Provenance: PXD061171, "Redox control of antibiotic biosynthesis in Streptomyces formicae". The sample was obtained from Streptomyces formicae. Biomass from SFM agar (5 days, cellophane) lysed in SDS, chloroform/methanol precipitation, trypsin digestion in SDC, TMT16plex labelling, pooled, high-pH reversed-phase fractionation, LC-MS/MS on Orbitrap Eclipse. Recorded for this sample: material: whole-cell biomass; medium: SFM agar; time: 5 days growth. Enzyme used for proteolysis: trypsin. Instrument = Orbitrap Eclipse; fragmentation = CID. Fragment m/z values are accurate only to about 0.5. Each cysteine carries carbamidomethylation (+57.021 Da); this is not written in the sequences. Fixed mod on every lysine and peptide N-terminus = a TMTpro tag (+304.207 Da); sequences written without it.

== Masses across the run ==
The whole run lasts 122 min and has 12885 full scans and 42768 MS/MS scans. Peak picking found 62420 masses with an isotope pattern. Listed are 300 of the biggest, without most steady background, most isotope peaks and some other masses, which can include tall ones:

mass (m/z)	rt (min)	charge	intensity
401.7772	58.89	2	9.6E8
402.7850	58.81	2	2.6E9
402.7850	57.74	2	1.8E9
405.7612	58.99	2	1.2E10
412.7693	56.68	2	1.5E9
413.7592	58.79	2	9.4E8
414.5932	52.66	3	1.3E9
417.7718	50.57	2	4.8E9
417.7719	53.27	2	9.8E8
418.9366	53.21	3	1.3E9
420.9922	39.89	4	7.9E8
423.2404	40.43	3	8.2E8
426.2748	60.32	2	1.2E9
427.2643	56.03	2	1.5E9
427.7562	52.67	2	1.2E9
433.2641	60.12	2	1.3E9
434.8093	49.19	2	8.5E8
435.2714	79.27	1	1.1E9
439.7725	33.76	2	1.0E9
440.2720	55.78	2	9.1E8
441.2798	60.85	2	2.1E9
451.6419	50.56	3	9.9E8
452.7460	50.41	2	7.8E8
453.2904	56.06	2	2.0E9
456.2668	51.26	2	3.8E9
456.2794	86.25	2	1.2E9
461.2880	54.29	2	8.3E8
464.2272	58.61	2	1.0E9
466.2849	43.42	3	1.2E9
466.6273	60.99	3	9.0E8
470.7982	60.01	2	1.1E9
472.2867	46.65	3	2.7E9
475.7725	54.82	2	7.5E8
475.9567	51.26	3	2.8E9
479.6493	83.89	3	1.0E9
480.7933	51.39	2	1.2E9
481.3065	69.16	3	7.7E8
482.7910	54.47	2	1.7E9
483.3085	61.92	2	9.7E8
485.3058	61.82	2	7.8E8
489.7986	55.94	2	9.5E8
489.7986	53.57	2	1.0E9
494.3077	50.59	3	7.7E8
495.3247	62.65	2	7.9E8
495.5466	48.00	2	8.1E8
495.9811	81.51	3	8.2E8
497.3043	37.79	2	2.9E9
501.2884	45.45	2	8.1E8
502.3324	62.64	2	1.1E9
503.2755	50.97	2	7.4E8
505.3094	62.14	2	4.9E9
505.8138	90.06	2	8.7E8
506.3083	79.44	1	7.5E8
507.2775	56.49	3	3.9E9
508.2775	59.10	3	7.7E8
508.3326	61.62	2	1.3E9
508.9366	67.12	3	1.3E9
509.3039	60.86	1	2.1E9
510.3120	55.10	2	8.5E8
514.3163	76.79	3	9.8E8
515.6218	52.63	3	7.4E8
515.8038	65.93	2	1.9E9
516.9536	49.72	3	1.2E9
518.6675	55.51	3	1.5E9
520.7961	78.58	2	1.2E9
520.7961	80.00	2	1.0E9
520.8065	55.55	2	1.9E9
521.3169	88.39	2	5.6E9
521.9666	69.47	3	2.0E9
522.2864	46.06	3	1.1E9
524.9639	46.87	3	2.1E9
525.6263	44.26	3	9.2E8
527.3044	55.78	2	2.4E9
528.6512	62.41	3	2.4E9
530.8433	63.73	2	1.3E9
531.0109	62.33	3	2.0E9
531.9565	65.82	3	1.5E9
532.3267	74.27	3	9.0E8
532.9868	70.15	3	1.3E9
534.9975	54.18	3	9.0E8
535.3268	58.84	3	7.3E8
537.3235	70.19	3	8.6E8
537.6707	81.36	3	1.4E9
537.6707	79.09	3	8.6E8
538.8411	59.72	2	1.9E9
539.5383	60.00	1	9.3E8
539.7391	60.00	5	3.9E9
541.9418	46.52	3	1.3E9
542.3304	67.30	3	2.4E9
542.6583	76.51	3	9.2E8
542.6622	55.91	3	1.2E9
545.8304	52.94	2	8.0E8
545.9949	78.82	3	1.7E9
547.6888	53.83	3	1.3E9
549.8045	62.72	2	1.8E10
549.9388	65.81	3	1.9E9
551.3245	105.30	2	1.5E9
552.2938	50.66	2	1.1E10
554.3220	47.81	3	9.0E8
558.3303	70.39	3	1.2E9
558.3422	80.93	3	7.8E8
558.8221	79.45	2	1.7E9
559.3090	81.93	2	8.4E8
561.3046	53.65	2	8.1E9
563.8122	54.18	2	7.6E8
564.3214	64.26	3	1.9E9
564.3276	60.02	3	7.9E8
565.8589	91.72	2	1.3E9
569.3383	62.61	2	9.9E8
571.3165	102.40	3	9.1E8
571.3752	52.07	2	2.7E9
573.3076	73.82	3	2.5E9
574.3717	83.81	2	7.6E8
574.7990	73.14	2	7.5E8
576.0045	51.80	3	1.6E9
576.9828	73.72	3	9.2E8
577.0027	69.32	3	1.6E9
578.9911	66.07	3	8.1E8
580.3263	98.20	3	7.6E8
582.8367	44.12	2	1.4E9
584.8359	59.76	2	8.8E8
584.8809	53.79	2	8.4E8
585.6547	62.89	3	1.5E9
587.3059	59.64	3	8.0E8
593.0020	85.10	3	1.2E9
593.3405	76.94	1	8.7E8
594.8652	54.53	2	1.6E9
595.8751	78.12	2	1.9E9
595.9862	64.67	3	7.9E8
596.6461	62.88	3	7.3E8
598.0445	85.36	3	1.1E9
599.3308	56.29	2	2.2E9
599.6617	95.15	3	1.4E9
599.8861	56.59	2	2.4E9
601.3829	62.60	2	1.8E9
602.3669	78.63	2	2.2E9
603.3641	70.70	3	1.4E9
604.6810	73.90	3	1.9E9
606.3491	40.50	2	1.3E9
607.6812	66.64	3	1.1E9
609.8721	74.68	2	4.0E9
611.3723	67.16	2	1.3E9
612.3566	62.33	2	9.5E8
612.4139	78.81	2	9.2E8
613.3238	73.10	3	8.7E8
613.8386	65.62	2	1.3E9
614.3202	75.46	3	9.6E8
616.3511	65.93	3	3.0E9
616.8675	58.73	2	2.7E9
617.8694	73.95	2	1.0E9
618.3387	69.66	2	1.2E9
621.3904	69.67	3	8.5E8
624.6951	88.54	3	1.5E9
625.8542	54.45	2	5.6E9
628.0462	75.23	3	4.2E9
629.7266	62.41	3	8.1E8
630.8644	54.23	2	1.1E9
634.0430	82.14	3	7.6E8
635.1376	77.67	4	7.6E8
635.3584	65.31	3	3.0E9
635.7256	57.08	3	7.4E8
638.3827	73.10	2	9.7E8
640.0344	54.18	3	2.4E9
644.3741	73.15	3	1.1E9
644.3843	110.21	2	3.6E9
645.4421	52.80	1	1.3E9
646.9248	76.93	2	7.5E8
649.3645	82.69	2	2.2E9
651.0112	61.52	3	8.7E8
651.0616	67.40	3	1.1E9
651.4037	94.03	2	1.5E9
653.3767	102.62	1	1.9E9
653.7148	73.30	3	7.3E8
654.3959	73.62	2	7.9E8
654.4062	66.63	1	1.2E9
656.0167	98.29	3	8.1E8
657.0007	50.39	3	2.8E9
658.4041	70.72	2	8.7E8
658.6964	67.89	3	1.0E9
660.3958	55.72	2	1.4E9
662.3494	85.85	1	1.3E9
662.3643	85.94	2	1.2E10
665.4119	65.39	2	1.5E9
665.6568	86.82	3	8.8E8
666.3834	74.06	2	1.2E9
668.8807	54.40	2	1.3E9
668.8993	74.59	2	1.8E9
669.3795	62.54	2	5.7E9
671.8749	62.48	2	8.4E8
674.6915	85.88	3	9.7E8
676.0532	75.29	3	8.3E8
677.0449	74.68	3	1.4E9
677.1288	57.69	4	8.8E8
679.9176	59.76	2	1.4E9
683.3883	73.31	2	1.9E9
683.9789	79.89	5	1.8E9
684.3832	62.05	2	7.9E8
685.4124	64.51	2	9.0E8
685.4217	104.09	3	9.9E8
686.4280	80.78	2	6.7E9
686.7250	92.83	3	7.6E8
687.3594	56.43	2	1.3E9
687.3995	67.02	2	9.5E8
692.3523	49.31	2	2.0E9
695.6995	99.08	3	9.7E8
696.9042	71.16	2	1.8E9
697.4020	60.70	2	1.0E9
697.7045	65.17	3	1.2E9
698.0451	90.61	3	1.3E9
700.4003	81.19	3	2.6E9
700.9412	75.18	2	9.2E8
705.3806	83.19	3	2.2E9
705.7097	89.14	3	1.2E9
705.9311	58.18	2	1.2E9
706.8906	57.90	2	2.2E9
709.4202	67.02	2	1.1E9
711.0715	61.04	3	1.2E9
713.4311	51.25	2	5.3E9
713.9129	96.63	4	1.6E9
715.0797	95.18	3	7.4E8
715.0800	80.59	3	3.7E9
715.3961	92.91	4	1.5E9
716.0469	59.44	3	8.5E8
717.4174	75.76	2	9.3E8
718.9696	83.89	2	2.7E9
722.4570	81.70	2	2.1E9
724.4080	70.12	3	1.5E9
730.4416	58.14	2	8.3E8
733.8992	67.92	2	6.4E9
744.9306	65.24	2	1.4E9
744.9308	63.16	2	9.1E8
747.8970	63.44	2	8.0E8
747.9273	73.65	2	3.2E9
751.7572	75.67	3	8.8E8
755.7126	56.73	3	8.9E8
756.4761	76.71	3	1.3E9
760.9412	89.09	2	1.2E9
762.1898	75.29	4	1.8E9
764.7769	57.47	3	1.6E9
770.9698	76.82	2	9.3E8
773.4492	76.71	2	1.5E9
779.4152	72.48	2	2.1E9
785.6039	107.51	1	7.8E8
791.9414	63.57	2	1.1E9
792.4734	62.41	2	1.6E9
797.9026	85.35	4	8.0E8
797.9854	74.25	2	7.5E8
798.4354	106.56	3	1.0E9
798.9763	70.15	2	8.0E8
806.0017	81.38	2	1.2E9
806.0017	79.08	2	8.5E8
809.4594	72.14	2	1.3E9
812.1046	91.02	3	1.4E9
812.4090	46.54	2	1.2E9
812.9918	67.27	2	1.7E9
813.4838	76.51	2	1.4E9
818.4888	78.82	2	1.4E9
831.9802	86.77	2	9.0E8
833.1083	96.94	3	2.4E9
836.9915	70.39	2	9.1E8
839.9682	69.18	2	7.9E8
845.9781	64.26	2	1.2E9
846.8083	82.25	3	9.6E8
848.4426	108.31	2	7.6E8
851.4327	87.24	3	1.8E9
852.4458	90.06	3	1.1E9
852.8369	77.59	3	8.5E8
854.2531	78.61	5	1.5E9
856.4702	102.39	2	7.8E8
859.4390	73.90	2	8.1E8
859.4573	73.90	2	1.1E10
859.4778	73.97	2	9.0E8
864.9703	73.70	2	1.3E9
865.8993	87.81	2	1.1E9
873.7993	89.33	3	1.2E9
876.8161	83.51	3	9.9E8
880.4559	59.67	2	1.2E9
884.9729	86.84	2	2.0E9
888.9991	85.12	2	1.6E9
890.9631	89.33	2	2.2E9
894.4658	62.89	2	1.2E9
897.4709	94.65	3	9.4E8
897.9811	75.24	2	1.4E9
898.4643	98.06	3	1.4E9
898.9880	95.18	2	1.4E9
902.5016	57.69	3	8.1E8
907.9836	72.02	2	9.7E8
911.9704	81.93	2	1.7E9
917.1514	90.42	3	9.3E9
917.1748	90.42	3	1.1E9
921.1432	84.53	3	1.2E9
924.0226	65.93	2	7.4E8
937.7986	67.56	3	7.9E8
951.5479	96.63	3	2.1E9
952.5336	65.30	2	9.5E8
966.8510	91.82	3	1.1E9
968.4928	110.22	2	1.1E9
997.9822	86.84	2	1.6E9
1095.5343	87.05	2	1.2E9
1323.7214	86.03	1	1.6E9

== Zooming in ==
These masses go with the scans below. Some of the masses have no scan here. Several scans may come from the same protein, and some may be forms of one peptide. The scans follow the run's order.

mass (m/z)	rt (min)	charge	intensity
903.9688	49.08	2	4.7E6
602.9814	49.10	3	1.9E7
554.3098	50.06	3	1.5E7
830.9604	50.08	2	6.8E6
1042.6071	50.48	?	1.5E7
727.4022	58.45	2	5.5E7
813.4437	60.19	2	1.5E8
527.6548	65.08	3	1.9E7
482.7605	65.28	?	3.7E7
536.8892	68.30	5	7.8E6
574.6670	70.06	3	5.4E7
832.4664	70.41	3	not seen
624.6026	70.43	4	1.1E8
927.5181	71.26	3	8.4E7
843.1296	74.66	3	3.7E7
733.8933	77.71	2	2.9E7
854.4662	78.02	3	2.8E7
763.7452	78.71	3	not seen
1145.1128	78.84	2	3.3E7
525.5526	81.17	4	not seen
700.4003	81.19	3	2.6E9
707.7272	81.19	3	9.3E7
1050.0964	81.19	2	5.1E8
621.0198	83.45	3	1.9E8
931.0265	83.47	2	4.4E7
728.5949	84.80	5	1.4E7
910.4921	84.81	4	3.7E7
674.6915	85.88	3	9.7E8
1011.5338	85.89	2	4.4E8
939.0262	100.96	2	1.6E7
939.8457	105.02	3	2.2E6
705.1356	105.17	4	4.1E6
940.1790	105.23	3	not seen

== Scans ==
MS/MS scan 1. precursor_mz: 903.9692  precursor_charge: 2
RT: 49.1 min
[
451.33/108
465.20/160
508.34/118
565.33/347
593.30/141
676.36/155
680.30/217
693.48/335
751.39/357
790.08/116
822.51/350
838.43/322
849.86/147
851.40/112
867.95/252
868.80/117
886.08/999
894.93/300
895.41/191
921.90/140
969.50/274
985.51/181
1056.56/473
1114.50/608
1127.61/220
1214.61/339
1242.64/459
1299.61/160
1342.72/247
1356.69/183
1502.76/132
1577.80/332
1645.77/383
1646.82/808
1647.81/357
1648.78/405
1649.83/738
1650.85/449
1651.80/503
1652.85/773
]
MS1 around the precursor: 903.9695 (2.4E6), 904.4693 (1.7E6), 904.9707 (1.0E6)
Leading candidate: CQSASFEQGGK
Est. probability: 0.99
Other contenders: none
Protein: Uncharacterized protein (KY5_2737, A0A291Q8E5)
Fragment matches:
- y1, 451.33
- y2, 508.34
- y4, 693.48
- y5, 822.51
- y6, 969.50
- y7, 1056.56
- y8, 1127.61
- y9, 1214.61
- y10, 1342.72
- b1, 465.20
- b2, 593.30
- b3, 680.30
- b4, 751.39
- b5, 838.43
- b6, 985.51
- b7, 1114.50
- b8, 1242.64
- b9, 1299.61
- b10, 1356.69
- y4-NH3, 676.36
- y3 or a2, 565.33
- precursor-H2O++, 894.93

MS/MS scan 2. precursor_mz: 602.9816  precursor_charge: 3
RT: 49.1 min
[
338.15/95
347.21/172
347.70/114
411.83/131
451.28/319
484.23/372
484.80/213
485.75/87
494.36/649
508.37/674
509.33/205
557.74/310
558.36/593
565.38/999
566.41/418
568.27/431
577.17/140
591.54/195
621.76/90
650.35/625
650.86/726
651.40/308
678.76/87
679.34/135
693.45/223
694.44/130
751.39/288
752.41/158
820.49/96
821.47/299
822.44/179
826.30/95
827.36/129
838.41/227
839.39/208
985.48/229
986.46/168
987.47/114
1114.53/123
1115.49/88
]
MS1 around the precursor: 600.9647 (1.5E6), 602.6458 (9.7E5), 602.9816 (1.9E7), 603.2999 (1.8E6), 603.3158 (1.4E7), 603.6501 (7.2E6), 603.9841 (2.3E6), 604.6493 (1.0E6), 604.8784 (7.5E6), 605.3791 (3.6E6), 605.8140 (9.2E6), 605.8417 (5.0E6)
Same neutral mass as scan 1, at another charge and at about the same time. Recurring here: that scan's b4, b5, b6, b7, y1, y2 and y4.
Leading candidate: CQSASFEQGGK
Est. probability: 0.99
Other contenders: none
Protein: Uncharacterized protein (KY5_2737, A0A291Q8E5)
Fragment matches:
- y1, 451.28
- y2, 508.37
- y3, 565.38
- y4, 693.45
- y4++, 347.21
- y5++, 411.83
- b4, 751.39
- b5, 838.41
- b6, 985.48
- b7, 1114.53
- b7++, 557.74
- b8++, 621.76
- b9++, 650.35
- b10++, 678.76
- b6-H2O++, 484.23
- y2 iso1, 509.33
- y3 iso1, 566.41
- y4 iso1, 694.44
- b4 iso1, 752.41
- b6 iso1, 986.46
- b7 iso1, 1115.49

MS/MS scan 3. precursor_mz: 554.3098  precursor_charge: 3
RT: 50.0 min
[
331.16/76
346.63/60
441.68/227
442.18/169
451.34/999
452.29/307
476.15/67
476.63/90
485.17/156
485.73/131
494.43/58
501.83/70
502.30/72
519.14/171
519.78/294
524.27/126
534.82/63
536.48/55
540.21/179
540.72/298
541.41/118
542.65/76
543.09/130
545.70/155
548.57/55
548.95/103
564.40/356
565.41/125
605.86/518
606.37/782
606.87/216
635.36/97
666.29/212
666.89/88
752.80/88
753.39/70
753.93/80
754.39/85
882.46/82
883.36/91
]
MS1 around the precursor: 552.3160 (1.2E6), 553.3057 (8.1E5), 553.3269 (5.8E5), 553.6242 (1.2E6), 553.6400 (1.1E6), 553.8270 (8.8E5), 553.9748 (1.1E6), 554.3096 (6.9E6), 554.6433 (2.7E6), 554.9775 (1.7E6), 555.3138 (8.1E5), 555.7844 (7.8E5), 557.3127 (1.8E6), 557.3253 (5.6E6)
Leading candidate: GNYNESQIK
Est. probability: 0.99
Other contenders: none
Protein: Oligopeptide ABC transporter, periplasmic oligopeptide-binding protein OppA (KY5_5630, A0A291QGG7)
Fragment matches:
- y1, 451.34
- y2, 564.40
- b4, 753.39
- b5, 882.46
- b5++, 441.68
- b6++, 485.17
- b8++, 605.86
- precursor-H2O+++, 548.57
- y1 iso1, 452.29
- y2 iso1, 565.41

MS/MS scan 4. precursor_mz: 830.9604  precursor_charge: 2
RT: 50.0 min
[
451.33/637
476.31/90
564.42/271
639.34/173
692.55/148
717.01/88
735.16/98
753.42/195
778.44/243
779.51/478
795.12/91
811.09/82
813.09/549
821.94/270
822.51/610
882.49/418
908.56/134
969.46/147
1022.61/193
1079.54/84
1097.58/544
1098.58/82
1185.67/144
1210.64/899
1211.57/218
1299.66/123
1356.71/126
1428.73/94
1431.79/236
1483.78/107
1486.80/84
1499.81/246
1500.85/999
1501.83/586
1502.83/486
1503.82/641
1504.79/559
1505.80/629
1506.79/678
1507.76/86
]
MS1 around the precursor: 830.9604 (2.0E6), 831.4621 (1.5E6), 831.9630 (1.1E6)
Same neutral mass as scan 3, in a different charge state and at about the same time. Shared peaks include scan 3's b4, b5, y1 and y2.
Leading candidate: GNYNESQIK
Est. probability: 0.99
Other contenders: none
Protein: Oligopeptide ABC transporter, periplasmic oligopeptide-binding protein OppA (KY5_5630, A0A291QGG7)
Fragment matches:
- y1, 451.33
- y2, 564.42
- y3, 692.55
- y4, 779.51
- y5, 908.56
- y6, 1022.61
- y7, 1185.67
- y8, 1299.66
- b2, 476.31
- b3, 639.34
- b4, 753.42
- b5, 882.49
- b6, 969.46
- b7, 1097.58
- b8, 1210.64
- b7-H2O, 1079.54
- precursor-H2O++, 821.94
- b7 iso1, 1098.58
- b8 iso1, 1211.57

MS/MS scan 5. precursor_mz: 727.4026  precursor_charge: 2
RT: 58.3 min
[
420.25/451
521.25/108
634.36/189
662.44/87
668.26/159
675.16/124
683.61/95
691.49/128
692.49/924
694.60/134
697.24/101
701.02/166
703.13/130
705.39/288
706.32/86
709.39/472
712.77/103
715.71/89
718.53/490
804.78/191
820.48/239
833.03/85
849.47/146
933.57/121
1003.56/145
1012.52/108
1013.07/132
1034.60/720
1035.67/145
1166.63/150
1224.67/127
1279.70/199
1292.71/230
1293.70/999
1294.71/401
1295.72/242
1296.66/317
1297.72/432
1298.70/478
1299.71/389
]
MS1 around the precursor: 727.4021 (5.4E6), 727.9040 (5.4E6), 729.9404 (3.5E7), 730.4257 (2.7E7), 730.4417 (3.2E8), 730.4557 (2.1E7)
Leading candidate: DTITGGPGYIR
Est. probability: 0.99
Other contenders: none
Protein: Oligopeptide ABC transporter, periplasmic oligopeptide-binding protein OppA (KY5_5630, A0A291QGG7)
Fragment matches:
- y6, 662.44
- y8, 820.48
- y9, 933.57
- y10, 1034.60
- b1, 420.25
- b2, 521.25
- b3, 634.36
- b6, 849.47
- b8, 1003.56
- b9, 1166.63
- b10, 1279.70
- precursor-H2O++, 718.53
- y10 iso1, 1035.67

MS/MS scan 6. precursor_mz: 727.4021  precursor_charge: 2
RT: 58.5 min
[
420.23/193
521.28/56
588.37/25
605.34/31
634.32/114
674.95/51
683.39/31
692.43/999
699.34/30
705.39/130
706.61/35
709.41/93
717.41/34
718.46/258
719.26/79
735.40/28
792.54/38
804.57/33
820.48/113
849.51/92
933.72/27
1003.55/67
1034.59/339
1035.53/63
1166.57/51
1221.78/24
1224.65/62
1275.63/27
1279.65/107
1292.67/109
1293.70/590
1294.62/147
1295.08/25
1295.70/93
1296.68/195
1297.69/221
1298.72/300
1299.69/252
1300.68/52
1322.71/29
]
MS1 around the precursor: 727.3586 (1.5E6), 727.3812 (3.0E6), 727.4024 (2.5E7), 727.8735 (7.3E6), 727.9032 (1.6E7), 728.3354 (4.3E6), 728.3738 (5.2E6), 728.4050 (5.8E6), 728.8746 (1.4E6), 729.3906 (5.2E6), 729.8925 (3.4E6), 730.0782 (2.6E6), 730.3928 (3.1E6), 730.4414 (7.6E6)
The same precursor as scan 5 and at about the same time. The peaks in common include that scan's b2, b3, b6, b8, b9, b10, y8 and y10.
Leading candidate: DTITGGPGYIR
Est. probability: 0.99
Other contenders: none
Protein: Oligopeptide ABC transporter, periplasmic oligopeptide-binding protein OppA (KY5_5630, A0A291QGG7)
Fragment matches:
- y5, 605.34
- y8, 820.48
- y10, 1034.59
- b1, 420.23
- b2, 521.28
- b3, 634.32
- b4, 735.40
- b5, 792.54
- b6, 849.51
- b8, 1003.55
- b9, 1166.57
- b10, 1279.65
- y5-NH3, 588.37
- b4-H2O, 717.41
- precursor-H2O++, 718.46
- y10 iso1, 1035.53

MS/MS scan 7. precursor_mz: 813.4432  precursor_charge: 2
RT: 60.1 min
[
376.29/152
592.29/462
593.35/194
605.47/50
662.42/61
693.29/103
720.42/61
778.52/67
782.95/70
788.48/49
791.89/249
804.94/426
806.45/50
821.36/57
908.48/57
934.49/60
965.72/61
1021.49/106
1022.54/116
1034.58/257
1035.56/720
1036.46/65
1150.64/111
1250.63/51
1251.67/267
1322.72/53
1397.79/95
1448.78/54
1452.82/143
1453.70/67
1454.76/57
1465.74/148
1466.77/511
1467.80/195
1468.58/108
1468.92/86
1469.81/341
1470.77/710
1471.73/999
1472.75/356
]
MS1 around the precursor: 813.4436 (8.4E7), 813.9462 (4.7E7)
Relative to scan 5, this peptide measures about 172.08 Da heavier. Recurring here: scan 5's y6 and y10. Moved by the same mass: scan 5's b1 to 592.29 (b3 here), b2 to 693.29 (b4 here), b3 to 806.45 (b5 here), b6 to 1021.49 (b8 here).
Leading candidate: ATDTITGGPGYIR
Est. probability: 0.99
Other contenders: none
Protein: Oligopeptide ABC transporter, periplasmic oligopeptide-binding protein OppA (KY5_5630, A0A291QGG7)
Fragment matches:
- y5, 605.47
- y6, 662.42
- y10, 1034.58
- y12, 1250.63
- b1, 376.29
- b3, 592.29
- b4, 693.29
- b5, 806.45
- b8, 1021.49
- b5-H2O, 788.48
- a5, 778.52
- b3 iso1, 593.35

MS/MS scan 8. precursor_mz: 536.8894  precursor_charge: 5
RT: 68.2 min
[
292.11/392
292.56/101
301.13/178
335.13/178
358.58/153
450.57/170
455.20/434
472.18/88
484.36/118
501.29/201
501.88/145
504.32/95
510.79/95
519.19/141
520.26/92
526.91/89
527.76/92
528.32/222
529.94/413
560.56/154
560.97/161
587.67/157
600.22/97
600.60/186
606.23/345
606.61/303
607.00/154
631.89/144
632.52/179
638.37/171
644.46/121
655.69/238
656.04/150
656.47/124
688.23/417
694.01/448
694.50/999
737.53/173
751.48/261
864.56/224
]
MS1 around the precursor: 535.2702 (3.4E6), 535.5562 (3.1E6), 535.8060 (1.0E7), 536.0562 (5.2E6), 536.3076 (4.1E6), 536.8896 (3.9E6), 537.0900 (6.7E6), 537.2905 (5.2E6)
Leading candidate: YVALIHTAKPFDN(+0.98)EHCR
Est. probability: 0.90
Other contenders: none
Protein: Oligopeptide ABC transporter, periplasmic oligopeptide-binding protein OppA (KY5_5630, A0A291QGG7)
Fragment matches:
- y2, 335.13
- y3, 472.18
- y4++, 301.13
- y12+++, 606.61
- b3, 638.37
- b4, 751.48
- b5, 864.56
- b6++, 501.29
- b8++, 587.67
- b13+++, 694.50
- y3-NH3, 455.20

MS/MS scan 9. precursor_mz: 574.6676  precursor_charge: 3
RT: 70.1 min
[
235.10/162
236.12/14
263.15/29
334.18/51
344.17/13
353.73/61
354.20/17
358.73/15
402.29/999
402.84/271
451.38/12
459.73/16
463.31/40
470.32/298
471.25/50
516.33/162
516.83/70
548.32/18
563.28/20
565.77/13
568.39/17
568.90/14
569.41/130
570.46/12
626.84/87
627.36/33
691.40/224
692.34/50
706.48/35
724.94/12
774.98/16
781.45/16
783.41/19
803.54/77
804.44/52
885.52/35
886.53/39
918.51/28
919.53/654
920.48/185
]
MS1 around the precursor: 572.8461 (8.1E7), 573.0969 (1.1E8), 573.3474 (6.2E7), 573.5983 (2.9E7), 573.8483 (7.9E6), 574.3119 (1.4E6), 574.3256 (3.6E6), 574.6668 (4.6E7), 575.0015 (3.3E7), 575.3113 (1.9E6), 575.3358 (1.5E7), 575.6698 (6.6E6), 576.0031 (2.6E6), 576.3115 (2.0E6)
Leading candidate: SAIDLDPHVPVVR
Est. probability: 0.99
Other contenders: none
Protein: ATP/GTP-binding protein (KY5_7163, A0A291QKF9)
Fragment matches:
- y4, 470.32
- y5, 569.41
- y6, 706.48
- y6++, 353.73
- y7, 803.54
- y7++, 402.29
- y8, 918.51
- y9++, 516.33
- b2, 463.31
- b4, 691.40
- b6, 919.53
- b9++, 626.84
- y4 iso1, 471.25
- y5 iso1, 570.46
- b4 iso1, 692.34
- b6 iso1, 920.48

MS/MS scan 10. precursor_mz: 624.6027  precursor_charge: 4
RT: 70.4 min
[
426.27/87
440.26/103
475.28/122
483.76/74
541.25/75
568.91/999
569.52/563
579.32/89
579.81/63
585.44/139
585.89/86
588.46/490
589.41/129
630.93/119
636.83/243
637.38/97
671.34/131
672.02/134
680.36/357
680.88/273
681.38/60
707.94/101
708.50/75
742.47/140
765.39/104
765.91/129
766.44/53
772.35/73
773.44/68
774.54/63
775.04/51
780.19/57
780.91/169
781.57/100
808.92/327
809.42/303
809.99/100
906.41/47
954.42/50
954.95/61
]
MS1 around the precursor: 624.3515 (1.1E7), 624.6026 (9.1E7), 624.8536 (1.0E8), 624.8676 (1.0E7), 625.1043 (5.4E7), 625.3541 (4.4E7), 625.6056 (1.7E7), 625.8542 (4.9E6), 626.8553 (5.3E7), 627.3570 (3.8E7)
Leading candidate: VAIPGHSDYDPYGVLKR
Est. probability: 0.99
Other contenders: none
Protein: Oligopeptide ABC transporter, periplasmic oligopeptide-binding protein OppA (KY5_5630, A0A291QGG7)
Fragment matches:
- y7++, 568.91
- y9++, 707.94
- y10++, 765.91
- y11++, 808.92
- y12+++, 585.44
- y14++, 954.42
- y14+++, 636.83
- b2, 475.28
- b3, 588.46
- b5, 742.47
- b6++, 440.26
- b7++, 483.76
- b8++, 541.25
- b10++, 680.36
- b10-H2O++, 671.34

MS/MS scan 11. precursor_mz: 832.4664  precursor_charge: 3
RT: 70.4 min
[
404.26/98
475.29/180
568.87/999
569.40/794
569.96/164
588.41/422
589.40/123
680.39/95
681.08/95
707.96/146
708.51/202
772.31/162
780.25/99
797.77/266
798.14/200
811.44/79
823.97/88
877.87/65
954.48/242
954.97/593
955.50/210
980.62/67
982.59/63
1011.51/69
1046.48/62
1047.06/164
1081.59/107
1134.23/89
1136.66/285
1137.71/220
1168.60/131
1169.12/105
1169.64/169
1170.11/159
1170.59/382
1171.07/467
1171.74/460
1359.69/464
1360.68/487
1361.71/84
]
Same neutral mass as scan 10, in a different charge state and at about the same time. Shared peaks include that scan's b2, b3, b10++, y7++ and y9++.
Leading candidate: VAIPGHSDYDPYGVLKR
Est. probability: 0.85
Other contenders: none
Protein: Oligopeptide ABC transporter, periplasmic oligopeptide-binding protein OppA (KY5_5630, A0A291QGG7)
Fragment matches:
- y7, 1136.66
- y7++, 568.87
- y9++, 707.96
- y12++, 877.87
- y14++, 954.97
- y15++, 1011.51
- y16++, 1047.06
- b1, 404.26
- b2, 475.29
- b3, 588.41
- b8, 1081.59
- b10, 1359.69
- b10++, 680.39
- b3 iso1, 589.40
- y7 iso1, 1137.71
- b10 iso1, 1360.68

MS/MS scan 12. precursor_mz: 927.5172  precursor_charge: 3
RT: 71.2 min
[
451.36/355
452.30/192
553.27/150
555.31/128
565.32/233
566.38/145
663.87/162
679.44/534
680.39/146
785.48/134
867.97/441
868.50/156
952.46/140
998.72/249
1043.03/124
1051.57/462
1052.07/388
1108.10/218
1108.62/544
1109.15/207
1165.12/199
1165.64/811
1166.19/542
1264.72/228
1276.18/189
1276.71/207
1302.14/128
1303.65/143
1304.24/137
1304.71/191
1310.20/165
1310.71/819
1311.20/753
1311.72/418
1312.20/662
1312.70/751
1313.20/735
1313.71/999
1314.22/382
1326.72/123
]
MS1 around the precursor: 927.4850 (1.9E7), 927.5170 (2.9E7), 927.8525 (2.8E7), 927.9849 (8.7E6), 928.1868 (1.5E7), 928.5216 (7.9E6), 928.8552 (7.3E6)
Leading candidate: FLNPTGNYNESQIKDK
Est. probability: 0.99
Other contenders: none
Protein: Oligopeptide ABC transporter, periplasmic oligopeptide-binding protein OppA (KY5_5630, A0A291QGG7)
Fragment matches:
- y1, 451.36
- y2, 566.38
- y3, 998.72
- y6, 1326.72
- y8++, 785.48
- y11++, 952.46
- y13++, 1051.57
- y15++, 1165.12
- b2, 565.32
- b3, 679.44
- b14++, 1108.10
- b3 iso1, 680.39

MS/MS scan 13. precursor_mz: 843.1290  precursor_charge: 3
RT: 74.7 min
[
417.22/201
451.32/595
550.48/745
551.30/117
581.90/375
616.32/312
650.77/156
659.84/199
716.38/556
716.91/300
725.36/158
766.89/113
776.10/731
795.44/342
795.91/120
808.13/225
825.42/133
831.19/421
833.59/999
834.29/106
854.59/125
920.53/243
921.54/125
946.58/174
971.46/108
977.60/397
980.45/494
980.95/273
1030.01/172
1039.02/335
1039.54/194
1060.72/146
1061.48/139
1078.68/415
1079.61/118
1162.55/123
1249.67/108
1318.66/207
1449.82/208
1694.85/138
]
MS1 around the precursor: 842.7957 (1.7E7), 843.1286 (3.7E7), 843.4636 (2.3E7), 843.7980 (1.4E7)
Leading candidate: VDALDGADTSSITGSPSVVK
Est. probability: 0.99
Other contenders: none
Protein: Oligopeptide ABC transporter, periplasmic oligopeptide-binding protein OppA (KY5_5630, A0A291QGG7)
Fragment matches:
- y1, 451.32
- y2, 550.48
- y5, 833.59
- y5++, 417.22
- y6, 920.53
- y7, 977.60
- y8, 1078.68
- b7, 946.58
- b9, 1162.55
- b9++, 581.90
- b10, 1249.67
- b12, 1449.82
- b13++, 776.10
- b15, 1694.85
- b19++, 1039.02
- y8-H2O, 1060.72
- b10-H2O++, 616.32
- b11-H2O, 1318.66
- b11-H2O++, 659.84
- b12-H2O++, 716.38
- b13-H2O++, 766.89
- b14-H2O++, 795.44
- b18-H2O++, 980.45
- b19-H2O++, 1030.01
- y2 iso1, 551.30
- y6 iso1, 921.54
- y8 iso1, 1079.61

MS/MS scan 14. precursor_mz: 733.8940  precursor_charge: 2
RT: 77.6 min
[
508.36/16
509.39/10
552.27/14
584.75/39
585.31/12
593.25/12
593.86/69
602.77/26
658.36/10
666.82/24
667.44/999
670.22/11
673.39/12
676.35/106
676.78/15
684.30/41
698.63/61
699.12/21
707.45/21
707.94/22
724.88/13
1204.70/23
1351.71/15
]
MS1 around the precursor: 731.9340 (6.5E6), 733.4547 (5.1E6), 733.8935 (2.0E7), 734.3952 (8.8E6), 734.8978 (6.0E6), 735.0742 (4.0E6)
Leading candidate: VAAGDIANSTFP
Est. probability: 0.60
Other contenders: none
Protein: Oligopeptide ABC transporter, periplasmic oligopeptide-binding protein OppA (KY5_5630, A0A291QGG7), if the peptide is right
Fragment matches:
- b10, 1204.70
- b11, 1351.71
- b11++, 676.35

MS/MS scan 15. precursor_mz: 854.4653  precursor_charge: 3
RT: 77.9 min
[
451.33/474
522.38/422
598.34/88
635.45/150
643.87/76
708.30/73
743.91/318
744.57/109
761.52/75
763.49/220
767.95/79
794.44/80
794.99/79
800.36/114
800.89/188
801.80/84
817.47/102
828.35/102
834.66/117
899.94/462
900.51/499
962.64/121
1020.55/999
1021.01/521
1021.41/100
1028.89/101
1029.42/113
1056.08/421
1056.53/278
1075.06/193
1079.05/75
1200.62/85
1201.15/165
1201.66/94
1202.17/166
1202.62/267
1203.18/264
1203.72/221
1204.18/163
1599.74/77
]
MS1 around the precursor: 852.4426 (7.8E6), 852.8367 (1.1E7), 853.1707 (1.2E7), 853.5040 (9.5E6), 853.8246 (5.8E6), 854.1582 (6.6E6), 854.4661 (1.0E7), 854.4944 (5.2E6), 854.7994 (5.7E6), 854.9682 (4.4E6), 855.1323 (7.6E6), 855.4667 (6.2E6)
Leading candidate: NNNPGEVDAAEALQAQLAK
Est. probability: 0.99
Other contenders: none
Protein: Oligopeptide ABC transporter, periplasmic oligopeptide-binding protein OppA (KY5_5630, A0A291QGG7)
Fragment matches:
- y1, 451.33
- y2, 522.38
- y3, 635.45
- y4, 763.49
- y5, 834.66
- y6, 962.64
- b7, 1029.42
- b10++, 643.87
- b11++, 708.30
- b12++, 743.91
- b13, 1599.74
- b13++, 800.89
- b15++, 899.94
- b17++, 1020.55
- b18++, 1056.08
- y5-NH3, 817.47

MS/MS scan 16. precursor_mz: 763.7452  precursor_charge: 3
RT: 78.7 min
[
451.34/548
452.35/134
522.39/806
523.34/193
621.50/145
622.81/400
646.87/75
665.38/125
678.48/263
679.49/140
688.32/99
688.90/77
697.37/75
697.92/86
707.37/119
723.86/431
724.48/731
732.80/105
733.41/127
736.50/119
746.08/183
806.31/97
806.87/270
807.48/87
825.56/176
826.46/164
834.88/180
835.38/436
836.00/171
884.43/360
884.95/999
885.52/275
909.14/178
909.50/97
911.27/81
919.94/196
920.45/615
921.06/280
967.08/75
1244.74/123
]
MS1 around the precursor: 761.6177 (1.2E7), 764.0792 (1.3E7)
Leading candidate: GEQTDDASLATAFGVAK
Est. probability: 0.90
Other contenders: none
Protein: Enoyl-CoA hydratase / 3-hydroxyacyl-CoA dehydrogenase / 3-hydroxybutyryl-CoA epimerase (KY5_6197c, A0A291QIE8)
Fragment matches:
- y1, 451.34
- y2, 522.39
- y3, 621.50
- y4, 678.48
- y5, 825.56
- b10++, 646.87
- b11++, 697.37
- b12++, 732.80
- b13++, 806.87
- b14++, 834.88
- b15++, 884.43
- b16++, 920.45
- b11-H2O++, 688.32
- b12-H2O++, 723.86
- y1 iso1, 452.35
- y2 iso1, 523.34
- y4 iso1, 679.49

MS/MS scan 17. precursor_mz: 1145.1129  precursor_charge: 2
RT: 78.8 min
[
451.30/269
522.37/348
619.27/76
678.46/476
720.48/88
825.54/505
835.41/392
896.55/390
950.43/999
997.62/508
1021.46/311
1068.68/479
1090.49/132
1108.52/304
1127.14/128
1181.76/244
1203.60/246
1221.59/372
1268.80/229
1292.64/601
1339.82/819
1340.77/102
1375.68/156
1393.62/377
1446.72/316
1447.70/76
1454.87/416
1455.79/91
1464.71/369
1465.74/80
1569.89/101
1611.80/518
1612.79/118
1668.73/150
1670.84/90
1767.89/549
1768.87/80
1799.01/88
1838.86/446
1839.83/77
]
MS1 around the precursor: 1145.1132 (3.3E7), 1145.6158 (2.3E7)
The same neutral mass as scan 16, in a different charge state and at about the same time. The peaks in common include scan 16's y1, y2, y4 and y5.
Leading candidate: GEQTDDASLATAFGVAK
Est. probability: 0.99
Other contenders: none
Protein: Enoyl-CoA hydratase / 3-hydroxyacyl-CoA dehydrogenase / 3-hydroxybutyryl-CoA epimerase (KY5_6197c, A0A291QIE8)
Fragment matches:
- y1, 451.30
- y2, 522.37
- y4, 678.46
- y5, 825.54
- y6, 896.55
- y7, 997.62
- y8, 1068.68
- y9, 1181.76
- y10, 1268.80
- y11, 1339.82
- y12, 1454.87
- y13, 1569.89
- y14, 1670.84
- y15, 1799.01
- b3, 619.27
- b4, 720.48
- b5, 835.41
- b6, 950.43
- b7, 1021.46
- b8, 1108.52
- b9, 1221.59
- b10, 1292.64
- b11, 1393.62
- b12, 1464.71
- b13, 1611.80
- b14, 1668.73
- b15, 1767.89
- b16, 1838.86
- b8-H2O, 1090.49
- b9-H2O, 1203.60
- b11-H2O, 1375.68
- b12-H2O, 1446.72
- y11 iso1, 1340.77
- y12 iso1, 1455.79
- b12 iso1, 1465.74
- b13 iso1, 1612.79
- b15 iso1, 1768.87
- b16 iso1, 1839.83

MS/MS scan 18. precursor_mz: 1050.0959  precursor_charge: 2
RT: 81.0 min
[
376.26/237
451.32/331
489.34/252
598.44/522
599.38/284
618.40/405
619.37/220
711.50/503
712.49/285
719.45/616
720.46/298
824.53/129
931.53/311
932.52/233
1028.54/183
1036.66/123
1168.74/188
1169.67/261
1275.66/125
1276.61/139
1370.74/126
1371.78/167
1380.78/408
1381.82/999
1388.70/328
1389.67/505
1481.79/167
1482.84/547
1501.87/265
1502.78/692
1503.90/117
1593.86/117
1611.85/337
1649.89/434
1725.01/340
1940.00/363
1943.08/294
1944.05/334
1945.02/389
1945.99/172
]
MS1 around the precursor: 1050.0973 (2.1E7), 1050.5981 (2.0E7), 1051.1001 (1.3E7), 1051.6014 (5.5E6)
Leading candidate: AIETPDDQTIIFK
Est. probability: 0.99
Other contenders: none
Protein: Oligopeptide ABC transporter, periplasmic oligopeptide-binding protein OppA (KY5_5630, A0A291QGG7)
Fragment matches:
- y1, 451.32
- y2, 598.44
- y3, 711.50
- y4, 824.53
- y7, 1168.74
- y9, 1380.78
- y10, 1481.79
- b1, 376.26
- b2, 489.34
- b3, 618.40
- b4, 719.45
- b6, 931.53
- b9, 1275.66
- b10, 1388.70
- b11, 1501.87
- y6-NH3, 1036.66
- y11-NH3, 1593.86
- b7-H2O, 1028.54
- b10-H2O, 1370.74
- b10-NH3, 1371.78
- y3 iso1, 712.49
- b4 iso1, 720.46
- b6 iso1, 932.52

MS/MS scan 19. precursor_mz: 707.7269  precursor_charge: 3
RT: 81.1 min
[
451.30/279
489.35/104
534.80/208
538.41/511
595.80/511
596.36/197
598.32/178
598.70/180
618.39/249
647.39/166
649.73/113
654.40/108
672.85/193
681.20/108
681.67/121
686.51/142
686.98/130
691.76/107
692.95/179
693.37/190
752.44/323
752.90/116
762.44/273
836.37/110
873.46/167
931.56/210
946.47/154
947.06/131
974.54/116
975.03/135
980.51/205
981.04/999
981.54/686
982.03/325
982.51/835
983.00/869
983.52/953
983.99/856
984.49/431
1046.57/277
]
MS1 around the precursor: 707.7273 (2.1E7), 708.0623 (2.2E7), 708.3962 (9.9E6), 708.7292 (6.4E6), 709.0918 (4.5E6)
Leading candidate: unidentified

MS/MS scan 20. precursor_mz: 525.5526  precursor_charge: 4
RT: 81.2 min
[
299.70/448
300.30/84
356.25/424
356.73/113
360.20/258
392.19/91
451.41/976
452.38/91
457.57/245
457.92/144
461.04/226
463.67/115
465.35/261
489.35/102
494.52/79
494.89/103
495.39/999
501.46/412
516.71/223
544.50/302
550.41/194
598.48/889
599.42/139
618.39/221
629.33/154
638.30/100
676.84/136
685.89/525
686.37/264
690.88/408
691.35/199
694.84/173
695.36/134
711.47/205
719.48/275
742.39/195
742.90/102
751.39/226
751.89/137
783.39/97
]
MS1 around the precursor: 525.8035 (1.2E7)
The same neutral mass as scan 18, in a different charge state and at about the same time. Shared peaks include that scan's b2, b3, b4, y1, y2 and y3.
Leading candidate: AIETPDDQTIIFK
Est. probability: 0.99
Other contenders: none
Protein: Oligopeptide ABC transporter, periplasmic oligopeptide-binding protein OppA (KY5_5630, A0A291QGG7)
Fragment matches:
- y1, 451.41
- y2, 598.48
- y2++, 299.70
- y3, 711.47
- y3++, 356.25
- y9++, 690.88
- b2, 489.35
- b3, 618.39
- b4, 719.48
- b9++, 638.30
- b10++, 694.84
- b11++, 751.39
- b9-H2O++, 629.33
- b10-H2O++, 685.89
- y1 iso1, 452.38
- y2 iso1, 599.42

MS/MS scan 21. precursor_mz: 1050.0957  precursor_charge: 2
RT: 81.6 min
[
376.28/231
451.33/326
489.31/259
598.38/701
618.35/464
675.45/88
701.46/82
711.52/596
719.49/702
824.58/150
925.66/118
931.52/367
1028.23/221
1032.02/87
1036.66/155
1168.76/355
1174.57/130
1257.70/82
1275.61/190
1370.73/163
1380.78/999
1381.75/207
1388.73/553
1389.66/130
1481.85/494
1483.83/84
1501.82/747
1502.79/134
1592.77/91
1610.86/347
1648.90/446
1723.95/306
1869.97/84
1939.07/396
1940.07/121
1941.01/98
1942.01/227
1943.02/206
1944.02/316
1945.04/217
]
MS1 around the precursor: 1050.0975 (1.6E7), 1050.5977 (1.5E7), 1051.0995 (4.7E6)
Same precursor as scan 18. Shared peaks include scan 18's b11, y1, y2, y3, y4, y7, y9 and y10.
Leading candidate: AIETPDDQTIIFK
Est. probability: 0.99
Other contenders: none
Protein: Oligopeptide ABC transporter, periplasmic oligopeptide-binding protein OppA (KY5_5630, A0A291QGG7)
Fragment matches:
- y1, 451.33
- y2, 598.38
- y3, 711.52
- y4, 824.58
- y5, 925.66
- y7, 1168.76
- y9, 1380.78
- y10, 1481.85
- y11, 1610.86
- y12, 1723.95
- b1, 376.28
- b2, 489.31
- b3, 618.35
- b4, 719.49
- b6, 931.52
- b8, 1174.57
- b9, 1275.61
- b10, 1388.73
- b11, 1501.82
- b12, 1648.90
- y6-NH3, 1036.66
- y11-H2O, 1592.77
- b4-H2O, 701.46
- b9-H2O, 1257.70
- b10-H2O, 1370.73
- b11-H2O, 1483.83
- y9 iso1, 1381.75
- b10 iso1, 1389.66
- b11 iso1, 1502.79

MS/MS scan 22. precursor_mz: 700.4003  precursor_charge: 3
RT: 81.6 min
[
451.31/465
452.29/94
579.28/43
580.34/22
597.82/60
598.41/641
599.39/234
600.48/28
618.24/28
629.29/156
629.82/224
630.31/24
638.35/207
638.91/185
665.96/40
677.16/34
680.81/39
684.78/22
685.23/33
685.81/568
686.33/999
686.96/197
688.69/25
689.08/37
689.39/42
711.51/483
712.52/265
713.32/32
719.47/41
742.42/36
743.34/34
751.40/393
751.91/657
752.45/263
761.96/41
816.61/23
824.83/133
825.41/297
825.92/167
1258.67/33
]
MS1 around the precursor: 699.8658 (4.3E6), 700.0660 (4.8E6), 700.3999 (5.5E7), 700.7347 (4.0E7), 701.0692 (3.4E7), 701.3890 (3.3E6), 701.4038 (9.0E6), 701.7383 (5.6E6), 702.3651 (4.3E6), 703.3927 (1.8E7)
Same neutral mass as scan 18, in a different charge state. The peaks in common include that scan's b4, y1, y2 and y3.
Leading candidate: AIETPDDQTIIFK
Est. probability: 0.99
Other contenders: none
Protein: Oligopeptide ABC transporter, periplasmic oligopeptide-binding protein OppA (KY5_5630, A0A291QGG7)
Fragment matches:
- y1, 451.31
- y2, 598.41
- y3, 711.51
- b4, 719.47
- b9++, 638.35
- b11++, 751.40
- b12++, 825.41
- b9-NH3, 1258.67
- b9-H2O++, 629.29
- b10-H2O++, 685.81
- b11-H2O++, 742.42
- y1 iso1, 452.29
- y2 iso1, 599.39
- y3 iso1, 712.52

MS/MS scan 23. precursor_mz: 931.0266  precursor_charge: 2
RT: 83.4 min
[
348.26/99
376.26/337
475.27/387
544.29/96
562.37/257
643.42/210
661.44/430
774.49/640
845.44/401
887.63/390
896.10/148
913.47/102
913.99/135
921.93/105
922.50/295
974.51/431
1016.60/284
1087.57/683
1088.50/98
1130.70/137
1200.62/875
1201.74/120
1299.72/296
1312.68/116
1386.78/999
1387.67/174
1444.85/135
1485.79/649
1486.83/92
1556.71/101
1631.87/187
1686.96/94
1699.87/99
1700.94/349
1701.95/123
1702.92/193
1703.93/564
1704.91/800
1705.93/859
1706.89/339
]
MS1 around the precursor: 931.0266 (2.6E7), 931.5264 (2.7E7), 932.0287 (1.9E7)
Leading candidate: AVSVIIENSLNQNR
Est. probability: 0.99
Other contenders: none
Protein: Enoyl-CoA hydratase / 3-hydroxyacyl-CoA dehydrogenase / 3-hydroxybutyryl-CoA epimerase (KY5_6197c, A0A291QIE8)
Fragment matches:
- y7, 845.44
- y8, 974.51
- y9, 1087.57
- y10, 1200.62
- y11, 1299.72
- y12, 1386.78
- y13, 1485.79
- b1, 376.26
- b2, 475.27
- b3, 562.37
- b4, 661.44
- b5, 774.49
- b6, 887.63
- b7, 1016.60
- b8, 1130.70
- b11, 1444.85
- b13, 1686.96
- b4-H2O, 643.42
- b10-H2O, 1312.68
- a1, 348.26
- b3-H2O or y9++, 544.29
- precursor-H2O++, 921.93
- y9 iso1, 1088.50
- y10 iso1, 1201.74
- y12 iso1, 1387.67
- y13 iso1, 1486.83

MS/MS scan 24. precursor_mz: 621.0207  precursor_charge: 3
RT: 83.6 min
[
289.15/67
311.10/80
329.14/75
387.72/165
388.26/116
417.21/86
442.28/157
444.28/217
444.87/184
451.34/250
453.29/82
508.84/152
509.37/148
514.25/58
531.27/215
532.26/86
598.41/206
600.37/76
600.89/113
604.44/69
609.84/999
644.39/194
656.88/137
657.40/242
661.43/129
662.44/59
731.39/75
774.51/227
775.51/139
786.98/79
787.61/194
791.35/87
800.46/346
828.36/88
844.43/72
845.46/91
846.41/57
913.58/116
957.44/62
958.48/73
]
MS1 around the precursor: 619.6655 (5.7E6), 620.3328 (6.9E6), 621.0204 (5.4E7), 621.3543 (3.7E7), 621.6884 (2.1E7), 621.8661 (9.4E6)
Same neutral mass as scan 23, in a different charge state and at about the same time. The peaks in common include that scan's b4, b5 and y7.
Leading candidate: AVSVIIENSLNQNR
Est. probability: 0.99
Other contenders: none
Protein: Enoyl-CoA hydratase / 3-hydroxyacyl-CoA dehydrogenase / 3-hydroxybutyryl-CoA epimerase (KY5_6197c, A0A291QIE8)
Fragment matches:
- y2, 289.15
- y3, 417.21
- y4, 531.27
- y5, 644.39
- y6, 731.39
- y7, 845.46
- b4, 661.43
- b5, 774.51
- b7++, 508.84
- b9++, 609.84
- b12++, 786.98
- b13++, 844.43
- y4-NH3, 514.25
- y7-NH3, 828.36
- y8-NH3, 957.44
- b9-H2O++, 600.37
- b10-H2O++, 656.88
- y4 iso1, 532.26
- b4 iso1, 662.44
- b5 iso1, 775.51
- y7 iso1, 846.41

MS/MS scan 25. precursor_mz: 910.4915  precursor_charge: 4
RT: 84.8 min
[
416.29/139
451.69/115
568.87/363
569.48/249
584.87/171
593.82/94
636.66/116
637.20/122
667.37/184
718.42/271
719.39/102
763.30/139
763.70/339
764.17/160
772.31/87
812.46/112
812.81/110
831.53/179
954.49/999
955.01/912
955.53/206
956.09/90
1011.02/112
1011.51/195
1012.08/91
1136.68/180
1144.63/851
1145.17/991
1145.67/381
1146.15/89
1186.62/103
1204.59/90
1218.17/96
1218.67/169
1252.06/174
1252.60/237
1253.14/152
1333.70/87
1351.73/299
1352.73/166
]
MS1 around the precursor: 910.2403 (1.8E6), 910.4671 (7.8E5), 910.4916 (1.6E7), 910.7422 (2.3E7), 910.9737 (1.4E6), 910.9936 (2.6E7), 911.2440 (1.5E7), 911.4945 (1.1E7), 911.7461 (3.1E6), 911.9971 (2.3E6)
Relative to scan 10, the neutral mass is about 1143.56 Da heavier. Recurring here: that scan's y7++ and y14++. Moved by the same mass, divided by the ion's charge: that scan's b10++ to 1252.60 (b22++ here).
Leading candidate: VAAGDIANSTFPVAIPGHSDYDPYGVLKR
Est. probability: 0.90
Other contenders: none
Protein: Oligopeptide ABC transporter, periplasmic oligopeptide-binding protein OppA (KY5_5630, A0A291QGG7)
Fragment matches:
- y7, 1136.68
- y7++, 568.87
- y14++, 954.49
- y15++, 1011.51
- y18++, 1144.63
- y18+++, 763.70
- y19++, 1218.17
- y19+++, 812.46
- b5, 718.42
- b6, 831.53
- b6++, 416.29
- b10, 1204.59
- b11, 1351.73
- b22++, 1252.60
- b10-H2O, 1186.62
- b11-H2O, 1333.70
- b5 iso1, 719.39
- b11 iso1, 1352.73

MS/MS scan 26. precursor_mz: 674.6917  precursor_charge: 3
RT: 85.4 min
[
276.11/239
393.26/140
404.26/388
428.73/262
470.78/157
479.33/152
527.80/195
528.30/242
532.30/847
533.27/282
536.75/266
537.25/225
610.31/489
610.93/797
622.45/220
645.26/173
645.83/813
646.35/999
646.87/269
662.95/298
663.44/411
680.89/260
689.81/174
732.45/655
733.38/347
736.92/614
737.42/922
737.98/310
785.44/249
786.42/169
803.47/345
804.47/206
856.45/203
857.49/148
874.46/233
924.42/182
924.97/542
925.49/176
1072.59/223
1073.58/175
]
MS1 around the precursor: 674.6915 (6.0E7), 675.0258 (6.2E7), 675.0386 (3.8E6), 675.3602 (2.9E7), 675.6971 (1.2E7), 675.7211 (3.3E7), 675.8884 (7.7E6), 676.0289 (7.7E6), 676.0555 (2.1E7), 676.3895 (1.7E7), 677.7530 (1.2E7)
Leading candidate: AVFYATDFASLQQTR
Est. probability: 0.99
Other contenders: none
Protein: Oligopeptide ABC transporter, periplasmic oligopeptide-binding protein OppA (KY5_5630, A0A291QGG7)
Fragment matches:
- y2, 276.11
- y3, 404.26
- y4, 532.30
- y5, 645.26
- y6, 732.45
- y7, 803.47
- b3, 622.45
- b4, 785.44
- b5, 856.45
- b5++, 428.73
- b6++, 479.33
- b7, 1072.59
- b7++, 536.75
- b8++, 610.31
- b9++, 645.83
- b10++, 689.81
- b14++, 924.97
- b7-H2O++, 527.80
- b11-H2O++, 736.92
- y7-H2O++ or b4++, 393.26
- y6 iso1, 733.38
- y7 iso1, 804.47
- b7 iso1, 1073.58

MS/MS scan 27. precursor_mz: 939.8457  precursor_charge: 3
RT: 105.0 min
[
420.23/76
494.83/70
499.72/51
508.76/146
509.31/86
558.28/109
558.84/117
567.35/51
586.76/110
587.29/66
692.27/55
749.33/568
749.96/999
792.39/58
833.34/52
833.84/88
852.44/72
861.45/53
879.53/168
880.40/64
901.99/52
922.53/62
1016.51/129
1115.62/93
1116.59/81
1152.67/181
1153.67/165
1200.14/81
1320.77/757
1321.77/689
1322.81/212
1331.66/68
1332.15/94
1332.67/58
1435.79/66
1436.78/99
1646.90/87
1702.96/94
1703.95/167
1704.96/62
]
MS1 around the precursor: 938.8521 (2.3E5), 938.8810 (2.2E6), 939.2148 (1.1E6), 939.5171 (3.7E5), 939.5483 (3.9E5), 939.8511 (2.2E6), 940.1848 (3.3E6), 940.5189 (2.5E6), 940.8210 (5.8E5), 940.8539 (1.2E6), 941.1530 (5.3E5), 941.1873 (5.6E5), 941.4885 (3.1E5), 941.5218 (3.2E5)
Leading candidate: DFPGASHVGPLDPAPVAEALAALAAR
Est. probability: 0.90
Other contenders: none
Protein: AB hydrolase-1 domain-containing protein (KY5_1468, A0A291Q4R1)
Fragment matches:
- y12, 1152.67
- y14, 1320.77
- y15, 1435.79
- y18, 1702.96
- y18++, 852.44
- y19++, 901.99
- y25++, 1200.14
- b1, 420.23
- b2, 567.35
- b5, 792.39
- b6, 879.53
- b7, 1016.51
- b7++, 508.76
- b8, 1115.62
- b8++, 558.28
- b9++, 586.76
- b12++, 749.33
- b14++, 833.84
- b6-H2O, 861.45
- b16-H2O++, 922.53
- b6 iso1, 880.40
- b8 iso1, 1116.59
- y12 iso1, 1153.67
- y14 iso1, 1321.77

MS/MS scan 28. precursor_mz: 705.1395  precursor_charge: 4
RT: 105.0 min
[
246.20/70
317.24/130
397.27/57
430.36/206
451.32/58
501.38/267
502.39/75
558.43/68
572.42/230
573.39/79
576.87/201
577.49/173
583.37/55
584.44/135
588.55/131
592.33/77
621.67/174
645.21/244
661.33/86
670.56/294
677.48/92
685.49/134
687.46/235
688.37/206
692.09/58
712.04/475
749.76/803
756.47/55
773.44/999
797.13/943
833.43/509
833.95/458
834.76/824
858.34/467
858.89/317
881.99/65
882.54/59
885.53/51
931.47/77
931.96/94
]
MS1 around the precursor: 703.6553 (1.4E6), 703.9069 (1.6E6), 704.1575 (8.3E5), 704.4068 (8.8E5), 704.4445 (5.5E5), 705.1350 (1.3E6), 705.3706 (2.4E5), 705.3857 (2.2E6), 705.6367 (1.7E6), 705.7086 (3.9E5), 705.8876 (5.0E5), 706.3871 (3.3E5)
The same neutral mass as scan 27, in a different charge state and at about the same time. Recurring here: scan 27's b8++, b12++ and b14++.
Leading candidate: DFPGASHVGPLDPAPVAEALAALAAR
Est. probability: 0.90
Other contenders: none
Protein: AB hydrolase-1 domain-containing protein (KY5_1468, A0A291Q4R1)
Fragment matches:
- y2, 246.20
- y3, 317.24
- y4, 430.36
- y5, 501.38
- y6, 572.42
- y7, 685.49
- y8, 756.47
- y9, 885.53
- y12++, 576.87
- y14++, 661.33
- b8++, 558.43
- b11++, 692.09
- b12++, 749.76
- b14++, 833.43
- b15++, 881.99
- b16++, 931.96
- y5 iso1, 502.39
- y6 iso1, 573.39

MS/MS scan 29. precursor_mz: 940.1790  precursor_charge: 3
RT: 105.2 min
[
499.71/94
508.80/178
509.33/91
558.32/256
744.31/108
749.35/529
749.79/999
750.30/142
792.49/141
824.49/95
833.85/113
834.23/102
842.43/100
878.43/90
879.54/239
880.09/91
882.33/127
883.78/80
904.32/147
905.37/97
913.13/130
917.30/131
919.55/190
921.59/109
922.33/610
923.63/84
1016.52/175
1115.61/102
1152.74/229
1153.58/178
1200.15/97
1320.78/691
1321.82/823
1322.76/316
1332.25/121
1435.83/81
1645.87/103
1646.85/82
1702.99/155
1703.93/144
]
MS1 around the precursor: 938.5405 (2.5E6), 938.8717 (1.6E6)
Leading candidate: DFPGASHVGPLDPAPVAEALAALAAR via the M+1 peak
Est. probability: 0.90
Other contenders: none
Protein: AB hydrolase-1 domain-containing protein (KY5_1468, A0A291Q4R1)
Fragment matches:
- y12, 1152.74
- y14, 1320.78
- y15, 1435.83
- y17, 1645.87
- y18, 1702.99
- b5, 792.49
- b6, 879.54
- b7, 1016.52
- b7++, 508.80
- b8, 1115.61
- b8++, 558.32
- b12++, 749.79
- b14++, 833.85
- b15++, 882.33
- b14-H2O++, 824.49
- y12 iso1, 1153.58
- y17 iso1, 1646.85
- y18 iso1, 1703.93

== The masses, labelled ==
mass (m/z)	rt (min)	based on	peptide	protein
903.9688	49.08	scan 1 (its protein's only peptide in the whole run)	CQSASFEQGGK	Uncharacterized protein (A0A291Q8E5) (rests on one peptide)
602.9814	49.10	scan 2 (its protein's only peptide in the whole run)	CQSASFEQGGK	Uncharacterized protein (A0A291Q8E5) (rests on one peptide)
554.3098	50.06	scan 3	GNYNESQIK	Oligopeptide ABC transporter, periplasmic oligopeptide-binding protein OppA (A0A291QGG7)
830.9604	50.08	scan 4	GNYNESQIK	Oligopeptide ABC transporter, periplasmic oligopeptide-binding protein OppA (A0A291QGG7)
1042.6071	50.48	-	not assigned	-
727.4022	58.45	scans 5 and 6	DTITGGPGYIR	Oligopeptide ABC transporter, periplasmic oligopeptide-binding protein OppA (A0A291QGG7)
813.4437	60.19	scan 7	ATDTITGGPGYIR	Oligopeptide ABC transporter, periplasmic oligopeptide-binding protein OppA (A0A291QGG7)
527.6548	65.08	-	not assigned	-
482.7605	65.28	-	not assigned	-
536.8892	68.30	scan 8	YVALIHTAKPFDN(+0.98)EHCR	Oligopeptide ABC transporter, periplasmic oligopeptide-binding protein OppA (A0A291QGG7)
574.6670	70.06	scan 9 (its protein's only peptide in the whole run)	SAIDLDPHVPVVR	ATP/GTP-binding protein (A0A291QKF9) (rests on one peptide)
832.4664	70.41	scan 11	VAIPGHSDYDPYGVLKR	Oligopeptide ABC transporter, periplasmic oligopeptide-binding protein OppA (A0A291QGG7)
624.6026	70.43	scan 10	VAIPGHSDYDPYGVLKR	Oligopeptide ABC transporter, periplasmic oligopeptide-binding protein OppA (A0A291QGG7)
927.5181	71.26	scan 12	FLNPTGNYNESQIKDK	Oligopeptide ABC transporter, periplasmic oligopeptide-binding protein OppA (A0A291QGG7)
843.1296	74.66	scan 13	VDALDGADTSSITGSPSVVK	Oligopeptide ABC transporter, periplasmic oligopeptide-binding protein OppA (A0A291QGG7)
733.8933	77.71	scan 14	VAAGDIANSTFP (uncertain)	Oligopeptide ABC transporter, periplasmic oligopeptide-binding protein OppA (A0A291QGG7), if the peptide is right
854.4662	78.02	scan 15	NNNPGEVDAAEALQAQLAK	Oligopeptide ABC transporter, periplasmic oligopeptide-binding protein OppA (A0A291QGG7)
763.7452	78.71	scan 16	GEQTDDASLATAFGVAK	Enoyl-CoA hydratase / 3-hydroxyacyl-CoA dehydrogenase / 3-hydroxybutyryl-CoA epimerase (A0A291QIE8)
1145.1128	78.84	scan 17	GEQTDDASLATAFGVAK	Enoyl-CoA hydratase / 3-hydroxyacyl-CoA dehydrogenase / 3-hydroxybutyryl-CoA epimerase (A0A291QIE8)
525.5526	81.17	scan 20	AIETPDDQTIIFK	Oligopeptide ABC transporter, periplasmic oligopeptide-binding protein OppA (A0A291QGG7)
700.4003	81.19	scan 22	AIETPDDQTIIFK	Oligopeptide ABC transporter, periplasmic oligopeptide-binding protein OppA (A0A291QGG7)
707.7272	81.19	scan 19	not assigned	-
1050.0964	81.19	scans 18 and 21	AIETPDDQTIIFK	Oligopeptide ABC transporter, periplasmic oligopeptide-binding protein OppA (A0A291QGG7)
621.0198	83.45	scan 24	AVSVIIENSLNQNR	Enoyl-CoA hydratase / 3-hydroxyacyl-CoA dehydrogenase / 3-hydroxybutyryl-CoA epimerase (A0A291QIE8)
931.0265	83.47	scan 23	AVSVIIENSLNQNR	Enoyl-CoA hydratase / 3-hydroxyacyl-CoA dehydrogenase / 3-hydroxybutyryl-CoA epimerase (A0A291QIE8)
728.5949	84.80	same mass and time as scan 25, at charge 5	VAAGDIANSTFPVAIPGHSDYDPYGVLKR	Oligopeptide ABC transporter, periplasmic oligopeptide-binding protein OppA (A0A291QGG7)
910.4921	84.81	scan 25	VAAGDIANSTFPVAIPGHSDYDPYGVLKR	Oligopeptide ABC transporter, periplasmic oligopeptide-binding protein OppA (A0A291QGG7)
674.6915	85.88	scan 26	AVFYATDFASLQQTR	Oligopeptide ABC transporter, periplasmic oligopeptide-binding protein OppA (A0A291QGG7)
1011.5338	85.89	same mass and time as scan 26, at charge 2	AVFYATDFASLQQTR	Oligopeptide ABC transporter, periplasmic oligopeptide-binding protein OppA (A0A291QGG7)
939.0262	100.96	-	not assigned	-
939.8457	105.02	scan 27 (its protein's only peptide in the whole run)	DFPGASHVGPLDPAPVAEALAALAAR	AB hydrolase-1 domain-containing protein (A0A291Q4R1) (rests on one peptide)
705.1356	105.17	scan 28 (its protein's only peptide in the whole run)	DFPGASHVGPLDPAPVAEALAALAAR	AB hydrolase-1 domain-containing protein (A0A291Q4R1) (rests on one peptide)
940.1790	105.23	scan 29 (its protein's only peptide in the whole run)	DFPGASHVGPLDPAPVAEALAALAAR via the M+1 peak	AB hydrolase-1 domain-containing protein (A0A291Q4R1) (rests on one peptide)

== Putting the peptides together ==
- Scans 3, 4, 5, 6, 7, 8, 10, 11, 12, 13, 15, 18, 20, 21, 22, 25 and 26: 11 peptides of Oligopeptide ABC transporter, periplasmic oligopeptide-binding protein OppA (KY5_5630, A0A291QGG7). These scans cover residues 154-166, 187-199, 328-344, 346-360, 364-392, 422-440, 447-466 and 496-511 of its 584 residues. Scan 14 may belong here too.
- Scans 16, 17, 23 and 24: 2 peptides of Enoyl-CoA hydratase / 3-hydroxyacyl-CoA dehydrogenase / 3-hydroxybutyryl-CoA epimerase (KY5_6197c, A0A291QIE8). These scans cover residues 189-202 and 494-510 of its 710 residues.